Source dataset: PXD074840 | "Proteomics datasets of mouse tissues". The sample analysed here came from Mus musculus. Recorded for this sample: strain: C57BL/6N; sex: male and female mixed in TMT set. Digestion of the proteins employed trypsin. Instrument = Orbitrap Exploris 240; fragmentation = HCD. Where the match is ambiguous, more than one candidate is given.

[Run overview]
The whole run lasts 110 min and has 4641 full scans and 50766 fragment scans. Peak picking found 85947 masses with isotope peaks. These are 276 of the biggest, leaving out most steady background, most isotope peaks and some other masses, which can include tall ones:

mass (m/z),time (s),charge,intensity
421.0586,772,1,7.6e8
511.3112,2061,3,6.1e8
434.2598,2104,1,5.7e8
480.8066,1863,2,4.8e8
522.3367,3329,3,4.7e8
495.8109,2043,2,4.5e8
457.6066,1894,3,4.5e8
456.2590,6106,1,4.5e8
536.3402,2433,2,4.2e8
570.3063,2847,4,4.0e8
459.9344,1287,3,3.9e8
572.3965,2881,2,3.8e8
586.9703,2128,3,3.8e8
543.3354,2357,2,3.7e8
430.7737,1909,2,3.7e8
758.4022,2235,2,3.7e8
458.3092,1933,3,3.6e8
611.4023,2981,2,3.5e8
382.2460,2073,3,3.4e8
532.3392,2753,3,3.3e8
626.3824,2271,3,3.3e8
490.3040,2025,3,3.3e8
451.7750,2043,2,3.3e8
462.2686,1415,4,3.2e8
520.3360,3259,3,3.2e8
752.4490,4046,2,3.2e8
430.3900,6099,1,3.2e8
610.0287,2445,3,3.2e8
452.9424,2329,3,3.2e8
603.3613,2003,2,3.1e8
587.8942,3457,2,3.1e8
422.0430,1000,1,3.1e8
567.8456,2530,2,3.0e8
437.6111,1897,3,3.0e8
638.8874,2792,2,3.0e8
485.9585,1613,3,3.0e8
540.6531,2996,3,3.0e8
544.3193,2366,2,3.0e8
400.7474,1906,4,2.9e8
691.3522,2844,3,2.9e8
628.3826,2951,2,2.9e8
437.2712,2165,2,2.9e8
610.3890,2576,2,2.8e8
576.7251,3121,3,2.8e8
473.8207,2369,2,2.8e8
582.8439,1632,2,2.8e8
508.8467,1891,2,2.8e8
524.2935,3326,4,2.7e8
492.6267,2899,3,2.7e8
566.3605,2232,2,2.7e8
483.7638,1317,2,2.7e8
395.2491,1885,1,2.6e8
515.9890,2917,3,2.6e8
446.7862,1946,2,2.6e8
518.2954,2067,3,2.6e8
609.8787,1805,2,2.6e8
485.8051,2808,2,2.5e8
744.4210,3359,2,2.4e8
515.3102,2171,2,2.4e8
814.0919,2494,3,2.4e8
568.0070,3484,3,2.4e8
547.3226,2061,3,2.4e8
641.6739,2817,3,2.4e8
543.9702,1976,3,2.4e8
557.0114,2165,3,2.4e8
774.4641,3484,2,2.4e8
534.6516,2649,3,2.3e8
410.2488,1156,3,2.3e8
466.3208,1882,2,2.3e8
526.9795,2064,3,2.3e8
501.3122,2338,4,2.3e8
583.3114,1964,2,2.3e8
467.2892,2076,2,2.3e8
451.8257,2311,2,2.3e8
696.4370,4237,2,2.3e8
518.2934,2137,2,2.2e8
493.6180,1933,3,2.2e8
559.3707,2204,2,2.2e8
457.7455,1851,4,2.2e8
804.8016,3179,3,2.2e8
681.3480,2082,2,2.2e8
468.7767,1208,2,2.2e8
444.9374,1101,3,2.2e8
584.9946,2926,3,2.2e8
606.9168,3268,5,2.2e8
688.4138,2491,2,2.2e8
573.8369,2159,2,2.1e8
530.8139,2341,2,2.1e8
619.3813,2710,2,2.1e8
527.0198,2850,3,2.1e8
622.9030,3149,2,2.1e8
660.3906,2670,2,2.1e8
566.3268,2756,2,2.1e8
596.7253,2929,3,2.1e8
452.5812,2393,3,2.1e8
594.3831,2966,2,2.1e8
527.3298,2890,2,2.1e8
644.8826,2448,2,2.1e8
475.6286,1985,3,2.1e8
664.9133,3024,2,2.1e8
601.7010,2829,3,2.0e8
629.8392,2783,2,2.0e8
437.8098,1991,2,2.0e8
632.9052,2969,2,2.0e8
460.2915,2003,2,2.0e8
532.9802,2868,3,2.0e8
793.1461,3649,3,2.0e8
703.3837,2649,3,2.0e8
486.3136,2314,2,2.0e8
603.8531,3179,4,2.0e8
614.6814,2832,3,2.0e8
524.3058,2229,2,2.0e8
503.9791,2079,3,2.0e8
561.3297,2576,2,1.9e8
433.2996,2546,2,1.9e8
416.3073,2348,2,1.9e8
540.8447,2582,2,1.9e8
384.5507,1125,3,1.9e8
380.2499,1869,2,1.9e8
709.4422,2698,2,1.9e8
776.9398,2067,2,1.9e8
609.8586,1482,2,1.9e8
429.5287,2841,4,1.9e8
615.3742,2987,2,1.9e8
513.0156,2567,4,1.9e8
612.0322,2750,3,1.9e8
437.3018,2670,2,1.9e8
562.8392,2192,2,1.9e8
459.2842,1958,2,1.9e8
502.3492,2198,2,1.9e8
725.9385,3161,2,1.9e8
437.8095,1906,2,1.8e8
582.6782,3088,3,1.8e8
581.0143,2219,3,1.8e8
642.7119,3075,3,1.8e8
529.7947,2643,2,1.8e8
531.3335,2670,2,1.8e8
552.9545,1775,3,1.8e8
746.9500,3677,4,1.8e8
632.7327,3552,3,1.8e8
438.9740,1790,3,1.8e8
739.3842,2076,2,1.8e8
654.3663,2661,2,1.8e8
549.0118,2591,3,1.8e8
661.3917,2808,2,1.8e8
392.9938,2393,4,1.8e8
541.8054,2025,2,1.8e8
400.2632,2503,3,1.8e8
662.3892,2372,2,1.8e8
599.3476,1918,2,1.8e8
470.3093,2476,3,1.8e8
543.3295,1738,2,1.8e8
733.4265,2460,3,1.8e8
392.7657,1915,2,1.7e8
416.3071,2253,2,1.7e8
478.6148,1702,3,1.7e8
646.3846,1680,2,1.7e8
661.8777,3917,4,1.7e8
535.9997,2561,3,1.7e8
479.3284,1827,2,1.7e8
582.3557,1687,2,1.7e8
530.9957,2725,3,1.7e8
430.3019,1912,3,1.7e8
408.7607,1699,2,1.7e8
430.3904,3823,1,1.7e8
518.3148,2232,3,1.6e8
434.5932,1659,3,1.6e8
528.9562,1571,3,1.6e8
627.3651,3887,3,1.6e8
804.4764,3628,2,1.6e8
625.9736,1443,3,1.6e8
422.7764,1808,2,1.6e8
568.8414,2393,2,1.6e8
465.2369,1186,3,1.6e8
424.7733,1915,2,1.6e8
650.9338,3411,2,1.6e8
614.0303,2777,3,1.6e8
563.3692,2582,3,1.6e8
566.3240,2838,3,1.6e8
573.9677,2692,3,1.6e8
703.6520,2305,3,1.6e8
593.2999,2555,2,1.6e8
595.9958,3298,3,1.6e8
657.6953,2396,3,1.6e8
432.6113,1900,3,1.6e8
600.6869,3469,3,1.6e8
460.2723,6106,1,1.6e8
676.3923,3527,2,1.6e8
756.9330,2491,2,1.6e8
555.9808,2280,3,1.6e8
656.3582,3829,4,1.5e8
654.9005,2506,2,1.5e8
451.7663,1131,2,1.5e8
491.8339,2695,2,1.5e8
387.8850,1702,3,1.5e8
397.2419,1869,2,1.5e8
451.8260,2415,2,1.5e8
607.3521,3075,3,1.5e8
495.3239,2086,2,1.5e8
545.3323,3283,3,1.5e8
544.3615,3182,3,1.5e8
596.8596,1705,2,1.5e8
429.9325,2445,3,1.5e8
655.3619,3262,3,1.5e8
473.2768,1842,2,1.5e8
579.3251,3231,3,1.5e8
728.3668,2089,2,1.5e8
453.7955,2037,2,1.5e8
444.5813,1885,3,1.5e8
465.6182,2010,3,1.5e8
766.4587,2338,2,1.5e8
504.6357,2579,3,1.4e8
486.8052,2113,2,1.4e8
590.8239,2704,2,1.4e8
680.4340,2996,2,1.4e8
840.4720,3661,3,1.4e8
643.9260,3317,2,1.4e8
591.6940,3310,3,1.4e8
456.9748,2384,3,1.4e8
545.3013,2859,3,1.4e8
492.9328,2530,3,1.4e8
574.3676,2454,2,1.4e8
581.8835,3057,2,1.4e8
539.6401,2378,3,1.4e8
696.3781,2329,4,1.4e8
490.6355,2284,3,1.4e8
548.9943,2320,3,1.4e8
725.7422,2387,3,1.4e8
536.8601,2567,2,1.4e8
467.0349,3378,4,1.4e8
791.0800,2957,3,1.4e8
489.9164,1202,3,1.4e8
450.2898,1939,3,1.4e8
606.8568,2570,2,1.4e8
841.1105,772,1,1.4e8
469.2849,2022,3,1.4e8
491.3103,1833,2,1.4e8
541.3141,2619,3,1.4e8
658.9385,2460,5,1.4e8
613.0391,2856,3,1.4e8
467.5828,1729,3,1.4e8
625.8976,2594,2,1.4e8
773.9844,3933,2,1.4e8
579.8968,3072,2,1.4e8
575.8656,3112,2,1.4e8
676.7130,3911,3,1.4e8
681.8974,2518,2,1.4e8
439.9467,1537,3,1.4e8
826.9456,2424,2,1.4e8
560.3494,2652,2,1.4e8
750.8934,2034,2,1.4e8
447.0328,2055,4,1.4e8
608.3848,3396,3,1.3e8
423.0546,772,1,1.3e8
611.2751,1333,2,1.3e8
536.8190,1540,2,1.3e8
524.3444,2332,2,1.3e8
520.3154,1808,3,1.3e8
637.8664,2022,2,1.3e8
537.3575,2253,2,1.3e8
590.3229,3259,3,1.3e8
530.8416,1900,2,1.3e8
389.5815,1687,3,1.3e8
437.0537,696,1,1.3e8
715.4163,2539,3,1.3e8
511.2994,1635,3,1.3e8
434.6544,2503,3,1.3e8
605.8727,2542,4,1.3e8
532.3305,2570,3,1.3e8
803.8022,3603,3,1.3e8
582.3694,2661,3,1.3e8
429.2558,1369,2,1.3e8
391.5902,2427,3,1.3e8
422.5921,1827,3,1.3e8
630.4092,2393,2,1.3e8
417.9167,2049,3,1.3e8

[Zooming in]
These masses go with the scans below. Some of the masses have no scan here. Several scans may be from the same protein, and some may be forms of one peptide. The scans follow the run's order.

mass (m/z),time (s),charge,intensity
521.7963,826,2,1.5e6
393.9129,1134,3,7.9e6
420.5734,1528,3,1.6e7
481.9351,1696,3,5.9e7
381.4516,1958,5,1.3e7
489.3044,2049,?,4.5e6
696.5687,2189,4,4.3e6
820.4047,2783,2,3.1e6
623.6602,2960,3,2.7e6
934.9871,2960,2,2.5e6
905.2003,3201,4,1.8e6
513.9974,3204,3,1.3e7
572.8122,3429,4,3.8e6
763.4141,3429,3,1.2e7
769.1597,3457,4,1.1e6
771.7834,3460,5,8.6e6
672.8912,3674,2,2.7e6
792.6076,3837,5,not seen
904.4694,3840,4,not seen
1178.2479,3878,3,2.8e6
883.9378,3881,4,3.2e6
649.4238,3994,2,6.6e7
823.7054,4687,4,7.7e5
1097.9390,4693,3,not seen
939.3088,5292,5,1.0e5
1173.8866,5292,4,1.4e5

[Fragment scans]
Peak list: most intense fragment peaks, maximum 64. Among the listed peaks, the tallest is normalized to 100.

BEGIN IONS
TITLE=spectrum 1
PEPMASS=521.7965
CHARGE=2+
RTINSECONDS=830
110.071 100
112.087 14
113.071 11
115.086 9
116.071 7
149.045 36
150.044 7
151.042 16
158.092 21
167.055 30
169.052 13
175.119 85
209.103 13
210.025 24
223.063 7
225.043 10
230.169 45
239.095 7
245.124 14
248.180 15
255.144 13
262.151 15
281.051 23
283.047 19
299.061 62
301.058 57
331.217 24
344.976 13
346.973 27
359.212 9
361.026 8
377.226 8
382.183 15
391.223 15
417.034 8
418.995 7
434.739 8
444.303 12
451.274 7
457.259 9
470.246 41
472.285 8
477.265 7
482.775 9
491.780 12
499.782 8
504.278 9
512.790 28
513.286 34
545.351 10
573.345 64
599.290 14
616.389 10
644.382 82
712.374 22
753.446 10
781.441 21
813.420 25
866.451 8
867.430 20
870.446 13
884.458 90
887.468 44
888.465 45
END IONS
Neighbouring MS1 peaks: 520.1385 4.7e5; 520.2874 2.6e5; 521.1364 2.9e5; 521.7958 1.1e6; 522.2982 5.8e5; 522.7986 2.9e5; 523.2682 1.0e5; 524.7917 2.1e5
What it could be:
* (tmt)-TIEAHSR (very high, 99%)
Identified fragments:
Imm-H	110.071
Imm-R-NH3	112.087
y1-NH3	158.092
y1	175.119
int AH	209.103
intact tag	230.169
y2-NH3	245.124
y2	262.151
b1	331.217
y3-NH3	382.183
b5²⁺	391.223
b6²⁺	434.739
b2	444.303
y4	470.246
prec-H2O²⁺	512.790
prec-NH3²⁺	513.286
a3	545.351
b3	573.345
y5	599.290
a4	616.389
b4	644.382
y6	712.374
a5	753.446
b5	781.441

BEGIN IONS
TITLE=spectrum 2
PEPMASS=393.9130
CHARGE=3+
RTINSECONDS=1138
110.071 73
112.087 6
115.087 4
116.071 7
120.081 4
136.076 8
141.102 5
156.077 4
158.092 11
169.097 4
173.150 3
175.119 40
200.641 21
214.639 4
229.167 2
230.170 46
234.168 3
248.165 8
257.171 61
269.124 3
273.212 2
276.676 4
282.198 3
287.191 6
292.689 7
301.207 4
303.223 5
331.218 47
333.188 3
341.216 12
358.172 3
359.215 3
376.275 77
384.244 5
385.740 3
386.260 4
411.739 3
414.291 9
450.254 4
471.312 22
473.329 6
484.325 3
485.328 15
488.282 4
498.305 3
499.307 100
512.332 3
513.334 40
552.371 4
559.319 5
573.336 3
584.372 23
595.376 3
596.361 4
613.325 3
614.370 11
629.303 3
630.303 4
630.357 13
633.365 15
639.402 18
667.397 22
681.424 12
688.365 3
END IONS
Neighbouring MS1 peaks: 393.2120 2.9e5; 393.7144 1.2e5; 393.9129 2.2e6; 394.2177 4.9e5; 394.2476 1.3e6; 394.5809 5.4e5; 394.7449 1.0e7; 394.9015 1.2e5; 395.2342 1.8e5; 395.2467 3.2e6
What it could be:
* (tmt)-TPAPAHK(tmt) (high, 95%)
Identified fragments:
Imm-H	110.071
int PA-CO	141.102
int PA	169.097
intact tag	230.170
y2²⁺	257.171
y3²⁺	292.689
a1	303.223
b1	331.218
y4²⁺	341.216
y1	376.275
a3	471.312
b3	499.307
y2	513.334
y3	584.372
b4	596.361
a5	639.402
b5	667.397
y4	681.424

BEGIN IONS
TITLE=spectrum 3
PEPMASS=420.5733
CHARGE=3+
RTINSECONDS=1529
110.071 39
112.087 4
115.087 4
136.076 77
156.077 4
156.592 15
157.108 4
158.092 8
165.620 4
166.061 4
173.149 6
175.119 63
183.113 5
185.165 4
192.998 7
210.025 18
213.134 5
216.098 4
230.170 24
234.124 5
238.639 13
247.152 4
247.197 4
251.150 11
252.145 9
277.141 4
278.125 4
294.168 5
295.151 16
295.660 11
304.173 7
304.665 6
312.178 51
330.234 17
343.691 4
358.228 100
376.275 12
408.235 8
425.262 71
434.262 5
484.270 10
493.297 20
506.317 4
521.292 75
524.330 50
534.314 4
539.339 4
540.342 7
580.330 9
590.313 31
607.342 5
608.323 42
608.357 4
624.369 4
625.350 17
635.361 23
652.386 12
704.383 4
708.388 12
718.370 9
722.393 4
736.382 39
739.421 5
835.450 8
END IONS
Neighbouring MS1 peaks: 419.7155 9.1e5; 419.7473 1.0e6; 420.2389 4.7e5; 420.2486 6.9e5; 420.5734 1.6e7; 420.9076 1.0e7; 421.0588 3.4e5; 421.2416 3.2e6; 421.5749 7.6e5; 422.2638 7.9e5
What it could be:
* (tmt)-QYSQVIHR (very high, 99%)
Identified fragments:
Imm-H	110.071
Imm-R-NH3	112.087
Imm-Y	136.076
y2²⁺	156.592
y1-H2O	157.108
y1-NH3	158.092
y1	175.119
y3²⁺	213.134
int SQ	216.098
intact tag	230.170
int IH	251.150
y2-H2O	294.168
y2-NH3	295.151
y2	312.178
a1	330.234
b1	358.228
y3-NH3	408.235
y3	425.262
a2	493.297
y4-H2O	506.317
b2	521.292
y4	524.330
a3	580.330
b3-H2O	590.313
b3	608.323
y5-NH3	635.361
y5	652.386
a4	708.388
b4-H2O	718.370
y6-NH3	722.393
b4	736.382
y6	739.421
b5	835.450

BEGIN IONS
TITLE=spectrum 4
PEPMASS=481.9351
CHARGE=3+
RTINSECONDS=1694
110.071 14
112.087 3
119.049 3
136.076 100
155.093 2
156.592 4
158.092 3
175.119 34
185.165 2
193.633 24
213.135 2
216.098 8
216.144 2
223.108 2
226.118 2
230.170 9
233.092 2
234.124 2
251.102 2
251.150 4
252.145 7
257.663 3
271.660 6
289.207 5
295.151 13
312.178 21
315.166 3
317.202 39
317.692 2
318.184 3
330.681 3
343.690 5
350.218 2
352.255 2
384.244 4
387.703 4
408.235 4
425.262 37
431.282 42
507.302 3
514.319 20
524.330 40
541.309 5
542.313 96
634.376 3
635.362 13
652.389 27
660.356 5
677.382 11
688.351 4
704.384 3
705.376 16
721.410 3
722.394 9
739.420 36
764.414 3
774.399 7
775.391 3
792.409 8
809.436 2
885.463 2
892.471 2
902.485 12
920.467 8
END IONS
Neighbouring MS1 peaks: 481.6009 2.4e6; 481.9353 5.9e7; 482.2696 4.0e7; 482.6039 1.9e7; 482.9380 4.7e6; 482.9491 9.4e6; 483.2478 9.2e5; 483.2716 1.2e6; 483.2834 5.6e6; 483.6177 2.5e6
Against scan 3, the neutral mass is about 184.09 Da heavier. The peaks in common include scan 3's y1, y2, y2²⁺, y3, y3²⁺, y4, y5 and y6. Shifted by that mass: scan 3's b1 to 542.313 (b3 here), b2 to 705.376 (b4 here), b3 to 792.409 (b5 here), b4 to 920.467 (b6 here).
What it could be:
* (tmt)-SPQYSQVIHR (very high, 99%)
Identified fragments:
Imm-H	110.071
Imm-R-NH3	112.087
Imm-Y	136.076
y2²⁺	156.592
y1-NH3	158.092
y1	175.119
y3²⁺	213.135
int SQ	216.098
int YS-CO	223.108
int PQ	226.118
intact tag	230.170
int YS-H2O	233.092
int YS	251.102
int IH	251.150
a1	289.207
y2-NH3	295.151
y2	312.178
int SQV	315.166
b1	317.202
y5-NH3²⁺	318.184
int VIH	350.218
y3-NH3	408.235
y3	425.262
y4-NH3	507.302
a3	514.319
y4	524.330
b3	542.313
y5-NH3	635.362
y5	652.389
a4	677.382
b4-NH3	688.351
b4	705.376
y6-H2O	721.410
y6-NH3	722.394
y6	739.420
a5	764.414
b5-H2O	774.399
b5	792.409
y7-NH3	885.463
a6	892.471
y7	902.485
b6	920.467

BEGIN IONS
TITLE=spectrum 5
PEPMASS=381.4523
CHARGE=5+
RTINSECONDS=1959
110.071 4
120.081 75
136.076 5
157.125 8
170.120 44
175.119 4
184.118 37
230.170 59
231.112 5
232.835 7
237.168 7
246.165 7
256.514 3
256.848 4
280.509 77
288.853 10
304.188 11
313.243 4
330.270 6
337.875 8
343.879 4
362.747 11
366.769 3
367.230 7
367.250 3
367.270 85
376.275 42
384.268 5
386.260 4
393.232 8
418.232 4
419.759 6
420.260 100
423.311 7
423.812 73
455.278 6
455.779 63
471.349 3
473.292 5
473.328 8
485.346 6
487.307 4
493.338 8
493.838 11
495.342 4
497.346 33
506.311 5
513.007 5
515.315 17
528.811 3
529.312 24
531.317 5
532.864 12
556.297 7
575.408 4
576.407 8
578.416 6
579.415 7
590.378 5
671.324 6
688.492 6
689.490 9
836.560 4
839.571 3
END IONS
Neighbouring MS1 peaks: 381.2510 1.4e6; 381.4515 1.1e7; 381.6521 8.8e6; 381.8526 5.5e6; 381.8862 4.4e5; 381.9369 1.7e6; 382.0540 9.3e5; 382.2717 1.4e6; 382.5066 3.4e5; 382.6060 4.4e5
What it could be:
* (tmt)-HK(tmt)DAFLK(tmt)K(tmt) (very high, 99%)
Identified fragments:
Imm-H	110.071
Imm-F	120.081
b1²⁺	184.118
intact tag	230.170
b3³⁺	280.509
b4³⁺	304.188
b2²⁺	362.747
b1	367.230
y2²⁺	367.270
y1	376.275
b3²⁺	420.260
y3²⁺	423.812
b4²⁺	455.779
int LK(tmt)	471.349
int K(tmt)D	473.292
y4²⁺	497.346
y7³⁺	513.007
b5²⁺	529.312
y5²⁺	532.864
y6²⁺	590.378

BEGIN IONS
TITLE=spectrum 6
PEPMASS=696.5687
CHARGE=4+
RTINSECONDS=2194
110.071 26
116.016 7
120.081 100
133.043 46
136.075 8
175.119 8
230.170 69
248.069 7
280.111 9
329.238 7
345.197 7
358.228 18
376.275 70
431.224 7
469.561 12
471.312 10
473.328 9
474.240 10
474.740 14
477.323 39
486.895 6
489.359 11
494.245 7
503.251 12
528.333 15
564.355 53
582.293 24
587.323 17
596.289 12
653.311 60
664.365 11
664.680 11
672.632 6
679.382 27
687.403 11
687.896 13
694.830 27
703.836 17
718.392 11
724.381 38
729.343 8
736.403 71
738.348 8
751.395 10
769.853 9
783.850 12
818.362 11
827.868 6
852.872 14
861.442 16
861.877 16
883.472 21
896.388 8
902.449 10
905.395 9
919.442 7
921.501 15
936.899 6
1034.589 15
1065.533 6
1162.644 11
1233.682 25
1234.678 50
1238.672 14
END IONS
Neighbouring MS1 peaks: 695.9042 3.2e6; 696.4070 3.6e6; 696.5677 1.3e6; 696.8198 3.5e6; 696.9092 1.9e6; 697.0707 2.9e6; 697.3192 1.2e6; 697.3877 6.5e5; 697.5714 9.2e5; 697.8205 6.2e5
What it could be:
* (tmt)-DELHHSGWNTC(cam)SSC(cam)FGDSTK(tmt) (very high, 99%)
Identified fragments:
Imm-H	110.071
Imm-F	120.081
Imm-C(cam)	133.043
intact tag	230.170
int C(cam)S	248.069
b1	345.197
y1	376.275
b5²⁺	431.224
b10³⁺	469.561
b2	474.240
b6²⁺	474.740
y2	477.323
b7-H2O²⁺	494.245
b7²⁺	503.251
y3	564.355
b3	587.323
b8²⁺	596.289
b9²⁺	653.311
y4	679.382
b10-H2O²⁺	694.830
b10²⁺	703.836
y5-H2O	718.392
b4	724.381
y5	736.403
b11²⁺	783.850
b12-H2O²⁺	818.362
b5	861.442
b13-H2O²⁺	861.877
y6	883.472

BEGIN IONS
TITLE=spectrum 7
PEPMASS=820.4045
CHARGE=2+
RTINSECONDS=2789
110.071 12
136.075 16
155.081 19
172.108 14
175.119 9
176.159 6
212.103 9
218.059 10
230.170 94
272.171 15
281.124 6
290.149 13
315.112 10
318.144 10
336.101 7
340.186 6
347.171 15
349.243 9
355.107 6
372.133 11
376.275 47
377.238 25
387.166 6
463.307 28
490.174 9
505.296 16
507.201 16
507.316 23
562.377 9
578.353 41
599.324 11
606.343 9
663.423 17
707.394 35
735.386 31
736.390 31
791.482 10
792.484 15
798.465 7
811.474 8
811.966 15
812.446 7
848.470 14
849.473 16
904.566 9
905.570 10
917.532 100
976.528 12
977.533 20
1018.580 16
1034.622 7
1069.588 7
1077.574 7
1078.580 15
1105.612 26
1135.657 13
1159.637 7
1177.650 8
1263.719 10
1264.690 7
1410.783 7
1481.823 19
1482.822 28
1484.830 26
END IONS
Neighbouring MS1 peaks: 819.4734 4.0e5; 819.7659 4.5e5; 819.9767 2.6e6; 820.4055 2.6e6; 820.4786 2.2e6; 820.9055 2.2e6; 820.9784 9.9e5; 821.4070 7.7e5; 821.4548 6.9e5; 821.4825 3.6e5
What it could be:
* C(cam)GPGYSTPLEAMK(tmt) (very high, 99%)
Identified fragments:
Imm-Y	136.075
int GPG	212.103
b2	218.059
intact tag	230.170
b3	315.112
int PGY	318.144
int PLE	340.186
b4	372.133
y1	376.275
y2	507.316
y3	578.353
y4	707.394
y6	917.532
y7	1018.580
y8	1105.612

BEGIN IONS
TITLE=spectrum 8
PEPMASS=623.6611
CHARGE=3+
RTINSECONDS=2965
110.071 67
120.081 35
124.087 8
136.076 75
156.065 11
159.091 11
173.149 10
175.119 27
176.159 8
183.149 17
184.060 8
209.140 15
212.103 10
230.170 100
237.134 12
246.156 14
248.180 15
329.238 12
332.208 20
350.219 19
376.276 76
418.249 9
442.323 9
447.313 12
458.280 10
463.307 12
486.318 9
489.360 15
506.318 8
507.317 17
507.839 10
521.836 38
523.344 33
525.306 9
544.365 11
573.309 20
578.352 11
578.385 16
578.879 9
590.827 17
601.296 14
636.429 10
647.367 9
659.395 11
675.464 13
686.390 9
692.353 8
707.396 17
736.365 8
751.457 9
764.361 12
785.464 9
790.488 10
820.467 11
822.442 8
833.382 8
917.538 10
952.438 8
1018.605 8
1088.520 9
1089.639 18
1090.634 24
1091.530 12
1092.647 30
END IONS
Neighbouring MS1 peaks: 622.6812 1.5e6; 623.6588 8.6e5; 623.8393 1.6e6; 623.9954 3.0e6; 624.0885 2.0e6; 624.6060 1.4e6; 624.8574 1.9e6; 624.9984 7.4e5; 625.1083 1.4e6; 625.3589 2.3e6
Against scan 7, the neutral mass is about 229.17 Da heavier. The peaks in common include that scan's y1, y2, y3, y4 and y6. Moved by the same mass: that scan's b4 to 601.296.
What it could be:
* (tmt)-C(cam)GPGYSTPLEAMK(tmt) (very high, 99%)
Identified fragments:
Imm-Y	136.076
int GPG	212.103
intact tag	230.170
y1	376.276
y2	507.317
y3	578.352
b4	601.296
y4	707.396
a5	736.365
b5	764.361
b6-H2O	833.382
y6	917.538
b7	952.438

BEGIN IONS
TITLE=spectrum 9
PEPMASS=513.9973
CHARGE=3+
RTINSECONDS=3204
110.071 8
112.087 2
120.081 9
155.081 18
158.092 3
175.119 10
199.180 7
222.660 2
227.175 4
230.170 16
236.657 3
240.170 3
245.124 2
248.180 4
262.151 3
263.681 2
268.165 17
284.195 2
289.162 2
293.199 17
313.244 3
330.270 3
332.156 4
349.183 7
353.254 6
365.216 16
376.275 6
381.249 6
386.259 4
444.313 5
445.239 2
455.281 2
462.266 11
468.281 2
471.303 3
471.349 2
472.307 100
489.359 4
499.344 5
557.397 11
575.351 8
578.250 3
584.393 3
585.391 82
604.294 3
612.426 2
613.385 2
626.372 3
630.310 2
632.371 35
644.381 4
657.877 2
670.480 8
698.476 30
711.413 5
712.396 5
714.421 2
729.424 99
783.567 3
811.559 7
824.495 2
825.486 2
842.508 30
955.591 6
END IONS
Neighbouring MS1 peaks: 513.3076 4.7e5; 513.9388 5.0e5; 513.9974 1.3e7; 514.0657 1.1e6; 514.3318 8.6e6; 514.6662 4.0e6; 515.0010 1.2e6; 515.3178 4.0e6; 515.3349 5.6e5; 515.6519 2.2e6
What it could be:
* NK(tmt)LILPGLISSR (very high, 99%)
Identified fragments:
Imm-R-NH3	112.087
int PG	155.081
y1-NH3	158.092
y1	175.119
int LI-CO	199.180
int LI	227.175
intact tag	230.170
b2²⁺	236.657
y2-NH3	245.124
y2	262.151
int LPG	268.165
b3-H2O²⁺	284.195
b3²⁺	293.199
y3-NH3	332.156
y3	349.183
y7²⁺	365.216
int ILPG	381.249
a2	444.313
y4-NH3	445.239
b2-NH3	455.281
y4	462.266
int PGLIS	468.281
int K(tmt)L	471.349
b2	472.307
a3	557.397
y5	575.351
b3	585.391
y6	632.371
a4	670.480
b4	698.476
y7-H2O	711.413
y7-NH3	712.396
y7	729.424
a5	783.567
b5	811.559
y8-H2O	824.495
y8-NH3	825.486
y8	842.508
y9	955.591

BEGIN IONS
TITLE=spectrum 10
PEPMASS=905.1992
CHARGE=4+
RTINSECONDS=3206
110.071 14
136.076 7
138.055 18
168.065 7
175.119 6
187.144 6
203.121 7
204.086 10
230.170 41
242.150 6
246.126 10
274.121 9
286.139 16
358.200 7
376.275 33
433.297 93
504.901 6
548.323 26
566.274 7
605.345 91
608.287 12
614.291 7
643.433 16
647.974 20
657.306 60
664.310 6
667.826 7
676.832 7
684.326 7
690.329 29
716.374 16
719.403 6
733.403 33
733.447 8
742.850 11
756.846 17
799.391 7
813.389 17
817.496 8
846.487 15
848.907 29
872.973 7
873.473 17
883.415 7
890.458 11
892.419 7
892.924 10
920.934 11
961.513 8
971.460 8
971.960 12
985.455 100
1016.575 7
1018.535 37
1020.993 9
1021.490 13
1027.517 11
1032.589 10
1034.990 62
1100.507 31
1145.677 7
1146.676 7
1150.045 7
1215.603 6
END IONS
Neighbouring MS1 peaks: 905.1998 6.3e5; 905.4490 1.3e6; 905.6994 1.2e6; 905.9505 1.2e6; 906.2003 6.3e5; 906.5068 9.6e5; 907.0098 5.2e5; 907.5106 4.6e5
What it could be:
* (tmt)-C(cam)NVSSLHTSHC(cam)LASGEVMVSTLGDLQGN(deam)GK(tmt) (very high, 99%)
Identified fragments:
Imm-H	110.071
intact tag	230.170
int LQ	242.150
int C(cam)L-CO	246.126
int C(cam)L	274.121
int GEV	286.139
y1	376.275
y2	433.297
b11³⁺	504.901
y3	548.323
b13³⁺	566.274
y4	605.345
b15³⁺	614.291
b16³⁺	657.306
b10-H2O²⁺	667.826
b10²⁺	676.832
b17³⁺	690.329
y5-NH3	716.374
y5	733.403
b11²⁺	756.846
b12²⁺	813.389
y6	846.487
b13²⁺	848.907
b14-H2O²⁺	883.415
b6	890.458
b14²⁺	892.419
b14²⁺ 13C	892.924
b15²⁺	920.934
y7	961.513
b16²⁺	985.455
y8	1018.535
b7	1027.517
b17²⁺	1034.990
b18²⁺	1100.507
b19²⁺	1150.045
b9	1215.603

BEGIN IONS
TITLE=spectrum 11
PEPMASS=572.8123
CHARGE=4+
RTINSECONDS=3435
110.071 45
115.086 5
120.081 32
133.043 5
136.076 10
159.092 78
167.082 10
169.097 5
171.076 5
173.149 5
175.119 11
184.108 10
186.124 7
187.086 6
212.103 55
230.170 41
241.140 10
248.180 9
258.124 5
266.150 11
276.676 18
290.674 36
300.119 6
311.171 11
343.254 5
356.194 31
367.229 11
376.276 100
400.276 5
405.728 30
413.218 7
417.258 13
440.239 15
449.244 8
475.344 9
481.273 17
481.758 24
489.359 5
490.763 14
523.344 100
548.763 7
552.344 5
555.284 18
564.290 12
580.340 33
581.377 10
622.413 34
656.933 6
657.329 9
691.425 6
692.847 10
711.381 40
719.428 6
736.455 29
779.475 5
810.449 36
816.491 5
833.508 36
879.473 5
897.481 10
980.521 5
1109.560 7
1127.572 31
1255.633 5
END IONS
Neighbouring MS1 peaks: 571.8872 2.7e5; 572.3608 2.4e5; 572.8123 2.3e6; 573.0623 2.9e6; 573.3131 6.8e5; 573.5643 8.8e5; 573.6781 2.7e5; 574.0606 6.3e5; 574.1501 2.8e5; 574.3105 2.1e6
What it could be:
* (tmt)-HNVMVSTEWAAPNVFK(tmt) (very high, 99%)
Identified fragments:
Imm-H	110.071
Imm-F	120.081
Imm-W	159.092
int AP	169.097
int PN-CO	184.108
int PN	212.103
intact tag	230.170
b2²⁺	241.140
int WA	258.124
b3²⁺	290.674
int PNV	311.171
b4²⁺	356.194
b1	367.229
y1	376.276
b5²⁺	405.728
y5²⁺	417.258
b6-H2O²⁺	440.239
b6²⁺	449.244
b2	481.273
b7-H2O²⁺	490.763
y2	523.344
a3	552.344
b8-H2O²⁺	555.284
b8²⁺	564.290
b3	580.340
y3	622.413
b9²⁺	657.329
b10²⁺	692.847
b4	711.381
y4-NH3	719.428
y4	736.455
b5	810.449
y5	833.508
b6-H2O	879.473
b6	897.481
b7-H2O	980.521
b8-H2O	1109.560
b8	1127.572

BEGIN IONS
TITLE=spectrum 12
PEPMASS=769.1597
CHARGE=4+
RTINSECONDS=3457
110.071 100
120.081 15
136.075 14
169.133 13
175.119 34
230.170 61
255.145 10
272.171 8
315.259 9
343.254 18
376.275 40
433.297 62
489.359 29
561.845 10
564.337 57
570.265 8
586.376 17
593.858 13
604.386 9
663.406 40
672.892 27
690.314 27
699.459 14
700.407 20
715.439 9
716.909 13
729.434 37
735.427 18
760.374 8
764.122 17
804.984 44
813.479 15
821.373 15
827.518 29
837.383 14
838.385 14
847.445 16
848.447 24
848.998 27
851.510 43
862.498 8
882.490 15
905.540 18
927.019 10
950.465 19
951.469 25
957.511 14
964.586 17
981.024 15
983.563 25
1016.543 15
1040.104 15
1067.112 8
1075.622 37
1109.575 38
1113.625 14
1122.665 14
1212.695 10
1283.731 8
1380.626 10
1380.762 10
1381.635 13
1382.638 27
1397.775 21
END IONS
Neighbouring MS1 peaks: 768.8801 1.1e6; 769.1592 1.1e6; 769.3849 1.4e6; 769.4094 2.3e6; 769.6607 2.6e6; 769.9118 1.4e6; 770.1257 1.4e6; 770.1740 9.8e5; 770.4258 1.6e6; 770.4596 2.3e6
What it could be:
* (tmt)-LVSGIQHPGSAGVYETTQHFMDIK(tmt) (high, 90%)
Identified fragments:
Imm-H	110.071
Imm-F	120.081
Imm-Y	136.075
intact tag	230.170
a1	315.259
b1	343.254
y1	376.275
y2	489.359
b4	586.376
y3	604.386
b5	699.459
b13²⁺	716.909
y4	735.427
b6	827.518
y5	882.490
b7	964.586

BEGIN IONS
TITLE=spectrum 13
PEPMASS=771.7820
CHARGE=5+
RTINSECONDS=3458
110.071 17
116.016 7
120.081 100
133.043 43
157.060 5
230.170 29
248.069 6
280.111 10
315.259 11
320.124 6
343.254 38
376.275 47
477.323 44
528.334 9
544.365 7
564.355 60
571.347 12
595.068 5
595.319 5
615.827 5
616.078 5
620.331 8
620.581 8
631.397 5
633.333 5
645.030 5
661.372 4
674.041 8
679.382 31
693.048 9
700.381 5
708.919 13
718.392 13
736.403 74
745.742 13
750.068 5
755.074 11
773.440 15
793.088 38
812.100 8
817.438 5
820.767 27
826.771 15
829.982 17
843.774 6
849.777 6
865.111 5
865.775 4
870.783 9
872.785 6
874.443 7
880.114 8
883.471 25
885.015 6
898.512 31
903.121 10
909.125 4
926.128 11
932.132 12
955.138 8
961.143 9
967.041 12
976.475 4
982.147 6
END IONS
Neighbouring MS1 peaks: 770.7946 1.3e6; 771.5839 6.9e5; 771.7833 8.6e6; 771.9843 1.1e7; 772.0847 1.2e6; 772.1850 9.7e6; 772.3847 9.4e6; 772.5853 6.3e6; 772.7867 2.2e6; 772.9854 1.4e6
Against scan 6, this peptide measures about 1071.63 Da heavier. Shared peaks include that scan's y1, y2, y3, y4, y5 and y6. Moved by the same mass, divided by the ion's charge: scan 6's b5²⁺ to 967.041 (b12²⁺ here), b10³⁺ to 826.771 (b17³⁺ here).
What it could be:
* (tmt)-LPMPYLK(tmt)DELHHSGWNTC(cam)SSC(cam)FGDSTK(tmt) (very high, 99%)
Identified fragments:
Imm-H	110.071
Imm-F	120.081
Imm-C(cam)	133.043
intact tag	230.170
int C(cam)S	248.069
a1	315.259
int FGD	320.124
b1	343.254
y1	376.275
y2	477.323
y3	564.355
b3	571.347
b12³⁺	645.030
y4-H2O	661.372
b13³⁺	674.041
y4	679.382
b14³⁺	693.048
b8²⁺	708.919
y5-H2O	718.392
y5	736.403
b15³⁺	755.074
b9²⁺	773.440
b16³⁺	793.088
b17³⁺	826.771
b10²⁺	829.982
b18³⁺	880.114
y6	883.471
b11²⁺	898.512
b19³⁺	909.125
b12²⁺	967.041

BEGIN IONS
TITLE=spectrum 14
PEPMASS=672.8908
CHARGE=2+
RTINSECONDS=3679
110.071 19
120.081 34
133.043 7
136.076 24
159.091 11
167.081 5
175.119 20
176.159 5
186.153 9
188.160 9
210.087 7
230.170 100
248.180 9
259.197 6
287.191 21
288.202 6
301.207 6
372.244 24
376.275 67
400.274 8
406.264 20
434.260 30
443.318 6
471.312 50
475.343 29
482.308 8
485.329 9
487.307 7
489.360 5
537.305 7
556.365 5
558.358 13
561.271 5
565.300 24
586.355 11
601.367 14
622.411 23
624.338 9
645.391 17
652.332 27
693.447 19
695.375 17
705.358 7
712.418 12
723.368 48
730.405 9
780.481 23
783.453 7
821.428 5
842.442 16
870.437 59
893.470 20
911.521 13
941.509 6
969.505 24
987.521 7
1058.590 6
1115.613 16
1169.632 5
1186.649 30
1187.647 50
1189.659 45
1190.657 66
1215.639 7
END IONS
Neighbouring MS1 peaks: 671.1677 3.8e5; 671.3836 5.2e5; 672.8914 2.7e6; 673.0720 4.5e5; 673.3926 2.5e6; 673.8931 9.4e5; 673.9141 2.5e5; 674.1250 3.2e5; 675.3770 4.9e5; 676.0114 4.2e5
What it could be:
* (tmt)-GFMSAFVK(tmt) (very high, 99%)
Identified fragments:
Imm-F	120.081
intact tag	230.170
a1	259.197
b1	287.191
y1	376.275
a2	406.264
b2	434.260
y2	475.343
a3	537.305
b3	565.300
y3	622.411
a4	624.338
b4	652.332
y4	693.447
a5	695.375
b5-H2O	705.358
b5	723.368
y5	780.481
a6	842.442
b6	870.437
y6	911.521
a7	941.509
b7	969.505
y7	1058.590

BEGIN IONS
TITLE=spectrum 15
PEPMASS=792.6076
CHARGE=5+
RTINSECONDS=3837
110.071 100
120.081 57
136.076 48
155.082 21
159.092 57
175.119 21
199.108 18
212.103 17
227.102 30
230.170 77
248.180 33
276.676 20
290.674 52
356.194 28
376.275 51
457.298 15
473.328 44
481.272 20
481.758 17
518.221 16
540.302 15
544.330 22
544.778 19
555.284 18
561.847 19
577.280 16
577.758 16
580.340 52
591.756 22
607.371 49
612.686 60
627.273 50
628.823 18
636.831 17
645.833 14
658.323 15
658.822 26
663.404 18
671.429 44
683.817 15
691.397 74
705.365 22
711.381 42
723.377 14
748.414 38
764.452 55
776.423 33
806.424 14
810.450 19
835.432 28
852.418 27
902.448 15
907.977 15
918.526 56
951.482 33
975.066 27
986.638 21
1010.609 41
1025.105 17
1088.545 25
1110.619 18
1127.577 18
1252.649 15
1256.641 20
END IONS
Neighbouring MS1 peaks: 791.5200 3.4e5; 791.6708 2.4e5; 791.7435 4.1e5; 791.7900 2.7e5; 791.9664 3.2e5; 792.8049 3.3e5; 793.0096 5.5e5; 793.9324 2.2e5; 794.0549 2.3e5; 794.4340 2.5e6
Compared with scan 11, this peptide measures about 1670.78 Da heavier. Recurring here: that scan's b2, b3, b3²⁺, b4, b4²⁺, b5 and b8. Shifted by that mass, divided by the ion's charge: that scan's y5²⁺ to 1252.649 (y21²⁺ here).
What it could be:
* (tmt)-HNVMVSTEWAAPNVFK(tmt)DGFNPAHVEAGLYGSR (high, 90%)
Identified fragments:
Imm-H	110.071
Imm-F	120.081
Imm-Y	136.076
Imm-W	159.092
y1	175.119
intact tag	230.170
b3²⁺	290.674
b4²⁺	356.194
b2	481.272
y10²⁺	544.778
b8-H2O²⁺	555.284
b3	580.340
y12²⁺	628.823
y7-H2O	705.365
b4	711.381
y7	723.377
b5	810.450
y21³⁺	835.432
y8	852.418
y9	951.482
y10	1088.545
b8	1127.577
y21²⁺	1252.649
y12	1256.641

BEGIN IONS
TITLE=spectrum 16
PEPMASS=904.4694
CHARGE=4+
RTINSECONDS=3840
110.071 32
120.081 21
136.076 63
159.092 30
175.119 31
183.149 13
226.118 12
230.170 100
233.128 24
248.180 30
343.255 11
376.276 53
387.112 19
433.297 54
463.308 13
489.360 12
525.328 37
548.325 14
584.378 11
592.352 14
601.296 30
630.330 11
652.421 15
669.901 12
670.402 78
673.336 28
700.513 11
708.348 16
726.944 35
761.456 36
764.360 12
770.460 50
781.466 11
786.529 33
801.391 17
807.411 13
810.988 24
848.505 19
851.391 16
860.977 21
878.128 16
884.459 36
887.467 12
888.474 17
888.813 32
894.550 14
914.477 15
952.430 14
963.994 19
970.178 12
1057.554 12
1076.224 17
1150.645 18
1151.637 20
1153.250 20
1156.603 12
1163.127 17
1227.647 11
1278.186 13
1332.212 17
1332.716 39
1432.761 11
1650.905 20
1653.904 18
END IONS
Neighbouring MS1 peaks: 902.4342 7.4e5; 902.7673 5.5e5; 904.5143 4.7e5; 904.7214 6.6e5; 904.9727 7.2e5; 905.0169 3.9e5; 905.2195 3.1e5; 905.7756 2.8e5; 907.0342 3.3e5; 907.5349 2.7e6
Against scan 8, the neutral mass is about 1745.89 Da heavier. Recurring here: that scan's b4, b5 and b7.
What it could be:
* (tmt)-C(cam)GPGYSTPLEAMK(tmt)GPREEIVYLPC(cam)IYR (low, 60%)
Identified fragments:
Imm-Y	136.076
y1	175.119
intact tag	230.170
b4	601.296
y5	708.348
b5	764.360
b6	851.391
y20³⁺	888.474
y20³⁺ 13C	888.813
b7	952.430
y20²⁺	1332.212
y20²⁺ 13C	1332.716

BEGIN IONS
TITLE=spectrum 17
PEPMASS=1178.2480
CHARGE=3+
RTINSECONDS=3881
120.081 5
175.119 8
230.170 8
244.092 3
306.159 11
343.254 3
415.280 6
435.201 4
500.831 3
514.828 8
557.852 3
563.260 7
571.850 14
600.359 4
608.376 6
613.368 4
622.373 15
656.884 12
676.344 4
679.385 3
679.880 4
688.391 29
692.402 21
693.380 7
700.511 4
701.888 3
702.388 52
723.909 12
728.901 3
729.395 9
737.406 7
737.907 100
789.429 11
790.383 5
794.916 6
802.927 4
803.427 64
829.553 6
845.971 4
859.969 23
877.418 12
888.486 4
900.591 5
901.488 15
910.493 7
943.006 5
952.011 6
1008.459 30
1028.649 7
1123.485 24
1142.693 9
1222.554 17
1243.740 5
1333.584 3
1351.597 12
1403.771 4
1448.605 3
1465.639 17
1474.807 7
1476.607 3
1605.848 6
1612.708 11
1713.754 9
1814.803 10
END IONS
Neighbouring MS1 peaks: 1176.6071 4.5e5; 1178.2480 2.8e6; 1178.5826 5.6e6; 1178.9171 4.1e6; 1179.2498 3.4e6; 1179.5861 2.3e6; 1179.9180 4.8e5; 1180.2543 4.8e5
What it could be:
* (tmt)-LK(tmt)EAQNTC(cam)AMLTTFNEVDMSNIQEMR (very high, 99%)
Identified fragments:
Imm-F	120.081
y1	175.119
intact tag	230.170
int NE	244.092
y2	306.159
b1	343.254
b3²⁺	415.280
y3	435.201
b5²⁺	514.828
y4	563.260
b6²⁺	571.850
b7-H2O²⁺	613.368
b7²⁺	622.373
y5	676.344
b8-H2O²⁺	693.380
b2	700.511
b8²⁺	702.388
b9-H2O²⁺	728.901
b9-NH3²⁺	729.395
b9²⁺	737.907
y6	790.383
b10-NH3²⁺	794.916
b10²⁺	803.427
b3	829.553
b11²⁺	859.969
y7	877.418
b4	900.591
b12-H2O²⁺	901.488
b12²⁺	910.493
b13-H2O²⁺	952.011
y8	1008.459
b5	1028.649
y9	1123.485
b6	1142.693
y10	1222.554
b7	1243.740
y11-H2O	1333.584
y11	1351.597
b8	1403.771
y12-NH3	1448.605
y12	1465.639
b9	1474.807
b10	1605.848
y13	1612.708
y14	1713.754
y15	1814.803

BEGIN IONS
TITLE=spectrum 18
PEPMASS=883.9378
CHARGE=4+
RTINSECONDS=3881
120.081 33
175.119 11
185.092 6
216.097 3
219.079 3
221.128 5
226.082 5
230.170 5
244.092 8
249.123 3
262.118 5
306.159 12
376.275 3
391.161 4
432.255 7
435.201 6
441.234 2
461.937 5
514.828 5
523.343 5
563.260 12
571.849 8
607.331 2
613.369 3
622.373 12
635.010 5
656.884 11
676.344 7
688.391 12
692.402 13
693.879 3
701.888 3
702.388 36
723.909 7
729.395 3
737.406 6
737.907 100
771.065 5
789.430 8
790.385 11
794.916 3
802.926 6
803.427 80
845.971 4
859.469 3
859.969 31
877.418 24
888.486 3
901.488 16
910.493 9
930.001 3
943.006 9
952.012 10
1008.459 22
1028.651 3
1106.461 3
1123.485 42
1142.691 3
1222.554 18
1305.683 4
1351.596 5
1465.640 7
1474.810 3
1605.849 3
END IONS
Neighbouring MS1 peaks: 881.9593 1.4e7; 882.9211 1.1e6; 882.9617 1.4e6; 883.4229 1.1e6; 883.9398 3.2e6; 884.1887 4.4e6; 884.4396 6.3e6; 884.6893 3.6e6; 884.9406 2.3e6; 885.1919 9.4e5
The same neutral mass as scan 17, in a different charge state and at about the same time. Recurring here: that scan's y5, y6, y7, y8, y9, y10, y11 and y12.
What it could be:
* (tmt)-LK(tmt)EAQNTC(cam)AMLTTFNEVDMSNIQEMR (very high, 99%)
Identified fragments:
Imm-F	120.081
y1	175.119
int NT	216.097
int MS	219.079
int TF-CO	221.128
int NE-H2O	226.082
intact tag	230.170
int NE	244.092
int TF	249.123
int FN	262.118
y2	306.159
int FNE	391.161
y3	435.201
b5²⁺	514.828
y4	563.260
b6²⁺	571.849
b7-H2O²⁺	613.369
b7²⁺	622.373
y5	676.344
b8-NH3²⁺	693.879
b8²⁺	702.388
b9-NH3²⁺	729.395
b9²⁺	737.907
y6	790.385
b10-NH3²⁺	794.916
b10²⁺	803.427
b11²⁺	859.969
y7	877.418
b12-H2O²⁺	901.488
b12²⁺	910.493
b13-H2O²⁺	952.012
y8	1008.459
b5	1028.651
y9-NH3	1106.461
y9	1123.485
b6	1142.691
y10	1222.554
y11	1351.596
y12	1465.640
b9	1474.810
b10	1605.849

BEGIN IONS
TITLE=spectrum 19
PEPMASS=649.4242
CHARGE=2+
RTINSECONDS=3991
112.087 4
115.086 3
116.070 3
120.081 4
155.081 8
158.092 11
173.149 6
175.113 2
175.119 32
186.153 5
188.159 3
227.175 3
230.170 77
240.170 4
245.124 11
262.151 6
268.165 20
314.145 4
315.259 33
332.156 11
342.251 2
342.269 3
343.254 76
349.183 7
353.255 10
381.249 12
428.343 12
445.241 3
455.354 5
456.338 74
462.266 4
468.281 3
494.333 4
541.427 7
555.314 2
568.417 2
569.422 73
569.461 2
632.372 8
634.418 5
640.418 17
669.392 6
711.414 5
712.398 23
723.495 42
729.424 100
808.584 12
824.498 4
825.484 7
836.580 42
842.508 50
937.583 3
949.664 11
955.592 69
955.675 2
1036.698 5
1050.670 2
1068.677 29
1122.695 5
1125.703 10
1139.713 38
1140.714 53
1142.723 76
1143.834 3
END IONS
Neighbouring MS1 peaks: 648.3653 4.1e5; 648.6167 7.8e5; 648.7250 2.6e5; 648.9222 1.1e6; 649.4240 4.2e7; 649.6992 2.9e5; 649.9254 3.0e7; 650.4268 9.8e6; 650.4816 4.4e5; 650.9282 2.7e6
Compared with scan 9, the neutral mass is about 242.14 Da lighter. The peaks in common include that scan's y1, y2, y3, y4, y6, y7, y8 and y9. Shifted by that mass: that scan's b3 to 343.254 (b1 here), b4 to 456.338 (b2 here), b5 to 569.422 (b3 here).
What it could be:
* (tmt)-LILPGLISSR (very high, 99%)
Identified fragments:
Imm-R-NH3	112.087
int PG	155.081
y1-NH3	158.092
y1	175.119
int IL	227.175
intact tag	230.170
y2-NH3	245.124
y2	262.151
int LPG	268.165
a1	315.259
y3-NH3	332.156
b1	343.254
y3	349.183
int ILPG	381.249
a2	428.343
y4-NH3	445.241
b2	456.338
y4	462.266
int PGLIS	468.281
a3	541.427
int PGLISS	555.314
b3	569.422
y6	632.372
prec-H2O²⁺	640.418
y7-H2O	711.414
y7-NH3	712.398
b5	723.495
y7	729.424
a6	808.584
y8-H2O	824.498
y8-NH3	825.484
b6	836.580
y8	842.508
y9-H2O	937.583
b7	949.664
y9	955.592
b8	1036.698

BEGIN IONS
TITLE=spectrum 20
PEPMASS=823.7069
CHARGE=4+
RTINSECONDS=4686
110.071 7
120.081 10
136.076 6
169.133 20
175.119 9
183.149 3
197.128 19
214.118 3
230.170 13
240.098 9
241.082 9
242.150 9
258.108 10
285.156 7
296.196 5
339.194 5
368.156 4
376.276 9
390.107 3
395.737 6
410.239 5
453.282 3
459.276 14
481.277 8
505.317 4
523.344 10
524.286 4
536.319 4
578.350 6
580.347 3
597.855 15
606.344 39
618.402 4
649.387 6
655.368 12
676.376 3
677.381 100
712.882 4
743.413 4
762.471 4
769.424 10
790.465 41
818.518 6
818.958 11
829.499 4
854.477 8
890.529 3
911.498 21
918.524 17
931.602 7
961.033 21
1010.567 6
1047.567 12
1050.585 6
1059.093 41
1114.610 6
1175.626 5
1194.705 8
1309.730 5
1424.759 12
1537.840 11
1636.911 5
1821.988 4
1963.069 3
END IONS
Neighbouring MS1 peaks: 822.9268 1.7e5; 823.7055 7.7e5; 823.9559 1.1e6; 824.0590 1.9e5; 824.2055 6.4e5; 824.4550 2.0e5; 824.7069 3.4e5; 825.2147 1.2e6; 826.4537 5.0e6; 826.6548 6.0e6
What it could be:
* (tmt)-ASAFALQEQPVVNAVIDDATK(tmt)EVVYR (very high, 99%)
Identified fragments:
Imm-F	120.081
Imm-Y	136.076
int PV-CO	169.133
y1	175.119
int PV	197.128
int VN	214.118
intact tag	230.170
int QE-H2O	240.098
int LQ	242.150
int QE	258.108
int VNA	285.156
int PVV	296.196
int PVVN	410.239
b3	459.276
int PVVNA	481.277
y4	536.319
a4	578.350
int PVVNAV	580.347
y8²⁺	597.855
b4	606.344
a5	649.387
y9²⁺	655.368
b5	677.381
y10²⁺	712.882
a6	762.471
y11²⁺	769.424
b6	790.465
y12²⁺	818.958
y13²⁺	854.477
a7	890.529
y14²⁺	911.498
b7	918.524
y15²⁺	961.033
y16²⁺	1010.567
b8	1047.567
y17-NH3²⁺	1050.585
y17²⁺	1059.093
y18-NH3²⁺	1114.610
b9	1175.626
y8	1194.705
y9	1309.730
y10	1424.759
y11	1537.840
y12	1636.911
y14	1821.988

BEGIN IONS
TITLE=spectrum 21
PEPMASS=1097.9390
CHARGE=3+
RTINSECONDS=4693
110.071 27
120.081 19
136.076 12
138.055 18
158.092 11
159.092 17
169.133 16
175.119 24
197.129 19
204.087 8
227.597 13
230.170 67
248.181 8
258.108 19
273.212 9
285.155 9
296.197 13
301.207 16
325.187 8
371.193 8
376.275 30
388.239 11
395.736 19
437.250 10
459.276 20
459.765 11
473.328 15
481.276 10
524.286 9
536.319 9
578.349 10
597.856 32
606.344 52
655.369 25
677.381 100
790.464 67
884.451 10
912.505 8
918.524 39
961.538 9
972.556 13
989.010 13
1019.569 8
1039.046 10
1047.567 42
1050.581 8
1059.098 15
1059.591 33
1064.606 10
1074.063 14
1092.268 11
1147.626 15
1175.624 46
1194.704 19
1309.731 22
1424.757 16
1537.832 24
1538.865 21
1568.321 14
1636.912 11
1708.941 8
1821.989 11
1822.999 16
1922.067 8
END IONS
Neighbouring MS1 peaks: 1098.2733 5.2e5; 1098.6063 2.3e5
The same neutral mass as scan 20, in a different charge state and at about the same time. Recurring here: scan 20's y8²⁺, y9, y9²⁺, y10, y11, y12, y14 and y17²⁺.
What it could be:
* (tmt)-ASAFALQEQPVVNAVIDDATK(tmt)EVVYR (very high, 99%)
Identified fragments:
Imm-F	120.081
Imm-Y	136.076
y1-NH3	158.092
int PV-CO	169.133
y1	175.119
int PV	197.129
intact tag	230.170
int QE	258.108
a1	273.212
int VNA	285.155
int PVV	296.197
b1	301.207
int QPV	325.187
int LQE	371.193
b2	388.239
y3	437.250
b3	459.276
int PVVNA	481.276
y4	536.319
a4	578.349
y8²⁺	597.856
b4	606.344
y9²⁺	655.369
b5	677.381
b6	790.464
b7	918.524
a8	1019.569
b8	1047.567
y17-NH3²⁺	1050.581
y17²⁺	1059.098
y17²⁺ 13C	1059.591
prec-NH3³⁺	1092.268
a9	1147.626
b9	1175.624
y8	1194.704
y9	1309.731
y10	1424.757
y11	1537.832
y12	1636.912
y14	1821.989
y14 13C	1822.999

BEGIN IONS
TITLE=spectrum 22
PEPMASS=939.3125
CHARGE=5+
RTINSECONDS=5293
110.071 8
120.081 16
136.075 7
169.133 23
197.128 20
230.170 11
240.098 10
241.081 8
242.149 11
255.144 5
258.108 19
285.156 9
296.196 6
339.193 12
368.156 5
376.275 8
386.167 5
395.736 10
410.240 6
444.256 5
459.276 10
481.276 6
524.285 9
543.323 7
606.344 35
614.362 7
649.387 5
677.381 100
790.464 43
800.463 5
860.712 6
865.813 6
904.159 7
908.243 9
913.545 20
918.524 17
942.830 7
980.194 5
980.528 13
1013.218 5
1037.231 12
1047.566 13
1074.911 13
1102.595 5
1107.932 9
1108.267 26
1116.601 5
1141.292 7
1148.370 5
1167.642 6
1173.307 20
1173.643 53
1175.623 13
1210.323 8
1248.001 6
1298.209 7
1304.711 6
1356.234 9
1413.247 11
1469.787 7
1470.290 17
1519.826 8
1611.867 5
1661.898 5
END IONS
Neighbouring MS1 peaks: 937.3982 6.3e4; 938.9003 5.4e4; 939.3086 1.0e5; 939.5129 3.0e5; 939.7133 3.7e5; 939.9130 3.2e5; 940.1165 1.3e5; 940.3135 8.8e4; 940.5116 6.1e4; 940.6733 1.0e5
Compared with scan 20, the neutral mass is about 1400.73 Da heavier. Shared peaks include scan 20's b3, b4, b5, b6, b7, b8 and b9. Moved by the same mass, divided by the ion's charge: scan 20's y8²⁺ to 1298.209 (y21²⁺ here), y10²⁺ to 1413.247 (y23²⁺ here), y11²⁺ to 1469.787 (y24²⁺ here), y14²⁺ to 1611.867 (y27²⁺ here).
What it could be:
* (tmt)-ASAFALQEQPVVNAVIDDATK(tmt)EVVYRDYIDISVAVATPR (very high, 99%)
Identified fragments:
Imm-F	120.081
Imm-Y	136.075
int PV-CO	169.133
int PV	197.128
intact tag	230.170
int QE-H2O	240.098
int LQ	242.149
y2-NH3	255.144
int QE	258.108
int VNA	285.156
int PVV	296.196
int QEQ-H2O	368.156
int QEQ	386.167
int PVVN	410.240
y4	444.256
b3	459.276
int PVVNA	481.276
y5	543.323
b4	606.344
y6	614.362
a5	649.387
b5	677.381
b6	790.464
y8	800.463
y21³⁺	865.813
y22³⁺	904.159
y9	913.545
b7	918.524
y24³⁺	980.194
y24³⁺ 13C	980.528
y25³⁺	1013.218
b8	1047.566
y27³⁺	1074.911
y28³⁺	1107.932
y28³⁺ 13C	1108.267
y30³⁺	1173.307
y30³⁺ 13C	1173.643
b9	1175.623
y21²⁺	1298.209
y12	1304.711
y23²⁺	1413.247
y24²⁺	1469.787
y24²⁺ 13C	1470.290
y27²⁺	1611.867

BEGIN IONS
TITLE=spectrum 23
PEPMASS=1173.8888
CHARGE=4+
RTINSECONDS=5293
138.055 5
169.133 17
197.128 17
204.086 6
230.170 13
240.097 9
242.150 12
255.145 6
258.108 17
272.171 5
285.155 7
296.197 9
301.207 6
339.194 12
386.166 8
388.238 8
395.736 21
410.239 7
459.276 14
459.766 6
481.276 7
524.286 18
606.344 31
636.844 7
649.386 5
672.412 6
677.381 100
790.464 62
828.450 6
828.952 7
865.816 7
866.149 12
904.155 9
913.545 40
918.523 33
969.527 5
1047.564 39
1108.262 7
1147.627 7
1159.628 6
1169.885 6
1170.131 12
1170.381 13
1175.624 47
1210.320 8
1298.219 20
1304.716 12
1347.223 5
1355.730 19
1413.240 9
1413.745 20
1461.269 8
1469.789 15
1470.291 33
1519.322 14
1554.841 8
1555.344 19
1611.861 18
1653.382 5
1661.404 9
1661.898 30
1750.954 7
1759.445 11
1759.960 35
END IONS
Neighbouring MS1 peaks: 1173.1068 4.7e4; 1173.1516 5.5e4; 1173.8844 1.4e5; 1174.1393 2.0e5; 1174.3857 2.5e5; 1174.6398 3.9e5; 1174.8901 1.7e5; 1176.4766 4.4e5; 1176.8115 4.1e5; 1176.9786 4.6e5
The same neutral mass as scan 22, in a different charge state and at about the same time. The peaks in common include that scan's y9, y12, y21²⁺, y21³⁺, y22³⁺, y23²⁺, y24²⁺ and y27²⁺.
What it could be:
* (tmt)-ASAFALQEQPVVNAVIDDATK(tmt)EVVYRDYIDISVAVATPR (very high, 99%)
Identified fragments:
int PV-CO	169.133
int PV	197.128
intact tag	230.170
int QE-H2O	240.097
int LQ	242.150
y2-NH3	255.145
int QE	258.108
y2	272.171
int VNA	285.155
int PVV	296.197
b1	301.207
int QEQ	386.166
b2	388.238
int PVVN	410.239
b3	459.276
int PVVNA	481.276
b4	606.344
a5	649.386
b5	677.381
b6	790.464
y21³⁺	865.816
y21³⁺ 13C	866.149
y22³⁺	904.155
y9	913.545
b7	918.523
b8	1047.564
a9	1147.627
b9	1175.624
y21²⁺	1298.219
y12	1304.716
y22-NH3²⁺	1347.223
y22²⁺	1355.730
y23²⁺	1413.240
y23²⁺ 13C	1413.745
y24-NH3²⁺	1461.269
y24²⁺	1469.789
y24²⁺ 13C	1470.291
y25²⁺	1519.322
y26²⁺	1554.841
y26²⁺ 13C	1555.344
y27²⁺	1611.861
y28²⁺	1661.404
y28²⁺ 13C	1661.898
y30-NH3²⁺	1750.954
y30²⁺	1759.445
y30²⁺ 13C	1759.960

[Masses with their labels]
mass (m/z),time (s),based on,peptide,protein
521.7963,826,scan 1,(tmt)-TIEAHSR,Dpysl2
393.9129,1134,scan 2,(tmt)-TPAPAHK(tmt),Dlst
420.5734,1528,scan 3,(tmt)-QYSQVIHR,Selenbp1 (or a close relative)
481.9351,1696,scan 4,(tmt)-SPQYSQVIHR,Selenbp1 (or a close relative)
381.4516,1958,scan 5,(tmt)-HK(tmt)DAFLK(tmt)K(tmt),Dlst
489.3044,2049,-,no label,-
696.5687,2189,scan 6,(tmt)-DELHHSGWNTC(cam)SSC(cam)FGDSTK(tmt),Selenbp1 (or a close relative)
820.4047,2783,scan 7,C(cam)GPGYSTPLEAMK(tmt),Selenbp1
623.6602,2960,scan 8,(tmt)-C(cam)GPGYSTPLEAMK(tmt),Selenbp1
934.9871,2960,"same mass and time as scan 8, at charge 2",(tmt)-C(cam)GPGYSTPLEAMK(tmt),Selenbp1
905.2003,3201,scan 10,(tmt)-C(cam)NVSSLHTSHC(cam)LASGEVMVSTLGDLQGN(deam)GK(tmt),Selenbp1
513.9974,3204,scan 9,NK(tmt)LILPGLISSR,Selenbp1 (or a close relative)
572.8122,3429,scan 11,(tmt)-HNVMVSTEWAAPNVFK(tmt),Selenbp1 (or a close relative)
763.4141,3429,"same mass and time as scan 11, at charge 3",(tmt)-HNVMVSTEWAAPNVFK(tmt),Selenbp1 (or a close relative)
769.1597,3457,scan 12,(tmt)-LVSGIQHPGSAGVYETTQHFMDIK(tmt),Lman1
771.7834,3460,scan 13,(tmt)-LPMPYLK(tmt)DELHHSGWNTC(cam)SSC(cam)FGDSTK(tmt),Selenbp1 (or a close relative)
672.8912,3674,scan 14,(tmt)-GFMSAFVK(tmt),Dlst
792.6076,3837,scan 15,(tmt)-HNVMVSTEWAAPNVFK(tmt)DGFNPAHVEAGLYGSR,Selenbp1 (or a close relative)
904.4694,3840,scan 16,(tmt)-C(cam)GPGYSTPLEAMK(tmt)GPREEIVYLPC(cam)IYR (uncertain),"Selenbp1, if the peptide is right"
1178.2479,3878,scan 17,(tmt)-LK(tmt)EAQNTC(cam)AMLTTFNEVDMSNIQEMR,Dlst
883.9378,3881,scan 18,(tmt)-LK(tmt)EAQNTC(cam)AMLTTFNEVDMSNIQEMR,Dlst
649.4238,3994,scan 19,(tmt)-LILPGLISSR,Selenbp1 (or a close relative)
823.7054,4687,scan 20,(tmt)-ASAFALQEQPVVNAVIDDATK(tmt)EVVYR,Dlst
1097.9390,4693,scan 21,(tmt)-ASAFALQEQPVVNAVIDDATK(tmt)EVVYR,Dlst
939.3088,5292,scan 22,(tmt)-ASAFALQEQPVVNAVIDDATK(tmt)EVVYRDYIDISVAVATPR,Dlst
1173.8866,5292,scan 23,(tmt)-ASAFALQEQPVVNAVIDDATK(tmt)EVVYRDYIDISVAVATPR,Dlst

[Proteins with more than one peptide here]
- Scans 2, 5, 14, 17, 18, 20, 21, 22 and 23: 6 peptides of Dihydrolipoyllysine-residue succinyltransferase component of 2-oxoglutarate dehydrogenase complex, mitochondrial (Dlst, Q9D2G2). These scans cover residues 159-165, 239-264, 267-274 and 280-326 of its 454 residues.
- Scans 3, 4, 6, 7, 8, 9, 10, 11, 13, 15 and 19: 10 peptides of Methanethiol oxidase (Selenbp1, P17563). These scans cover residues 8-20, 53-89, 92-103, 131-160 and 196-227 of its 472 residues. 8 of the peptides could also come from a close relative. Scan 16 may belong here too.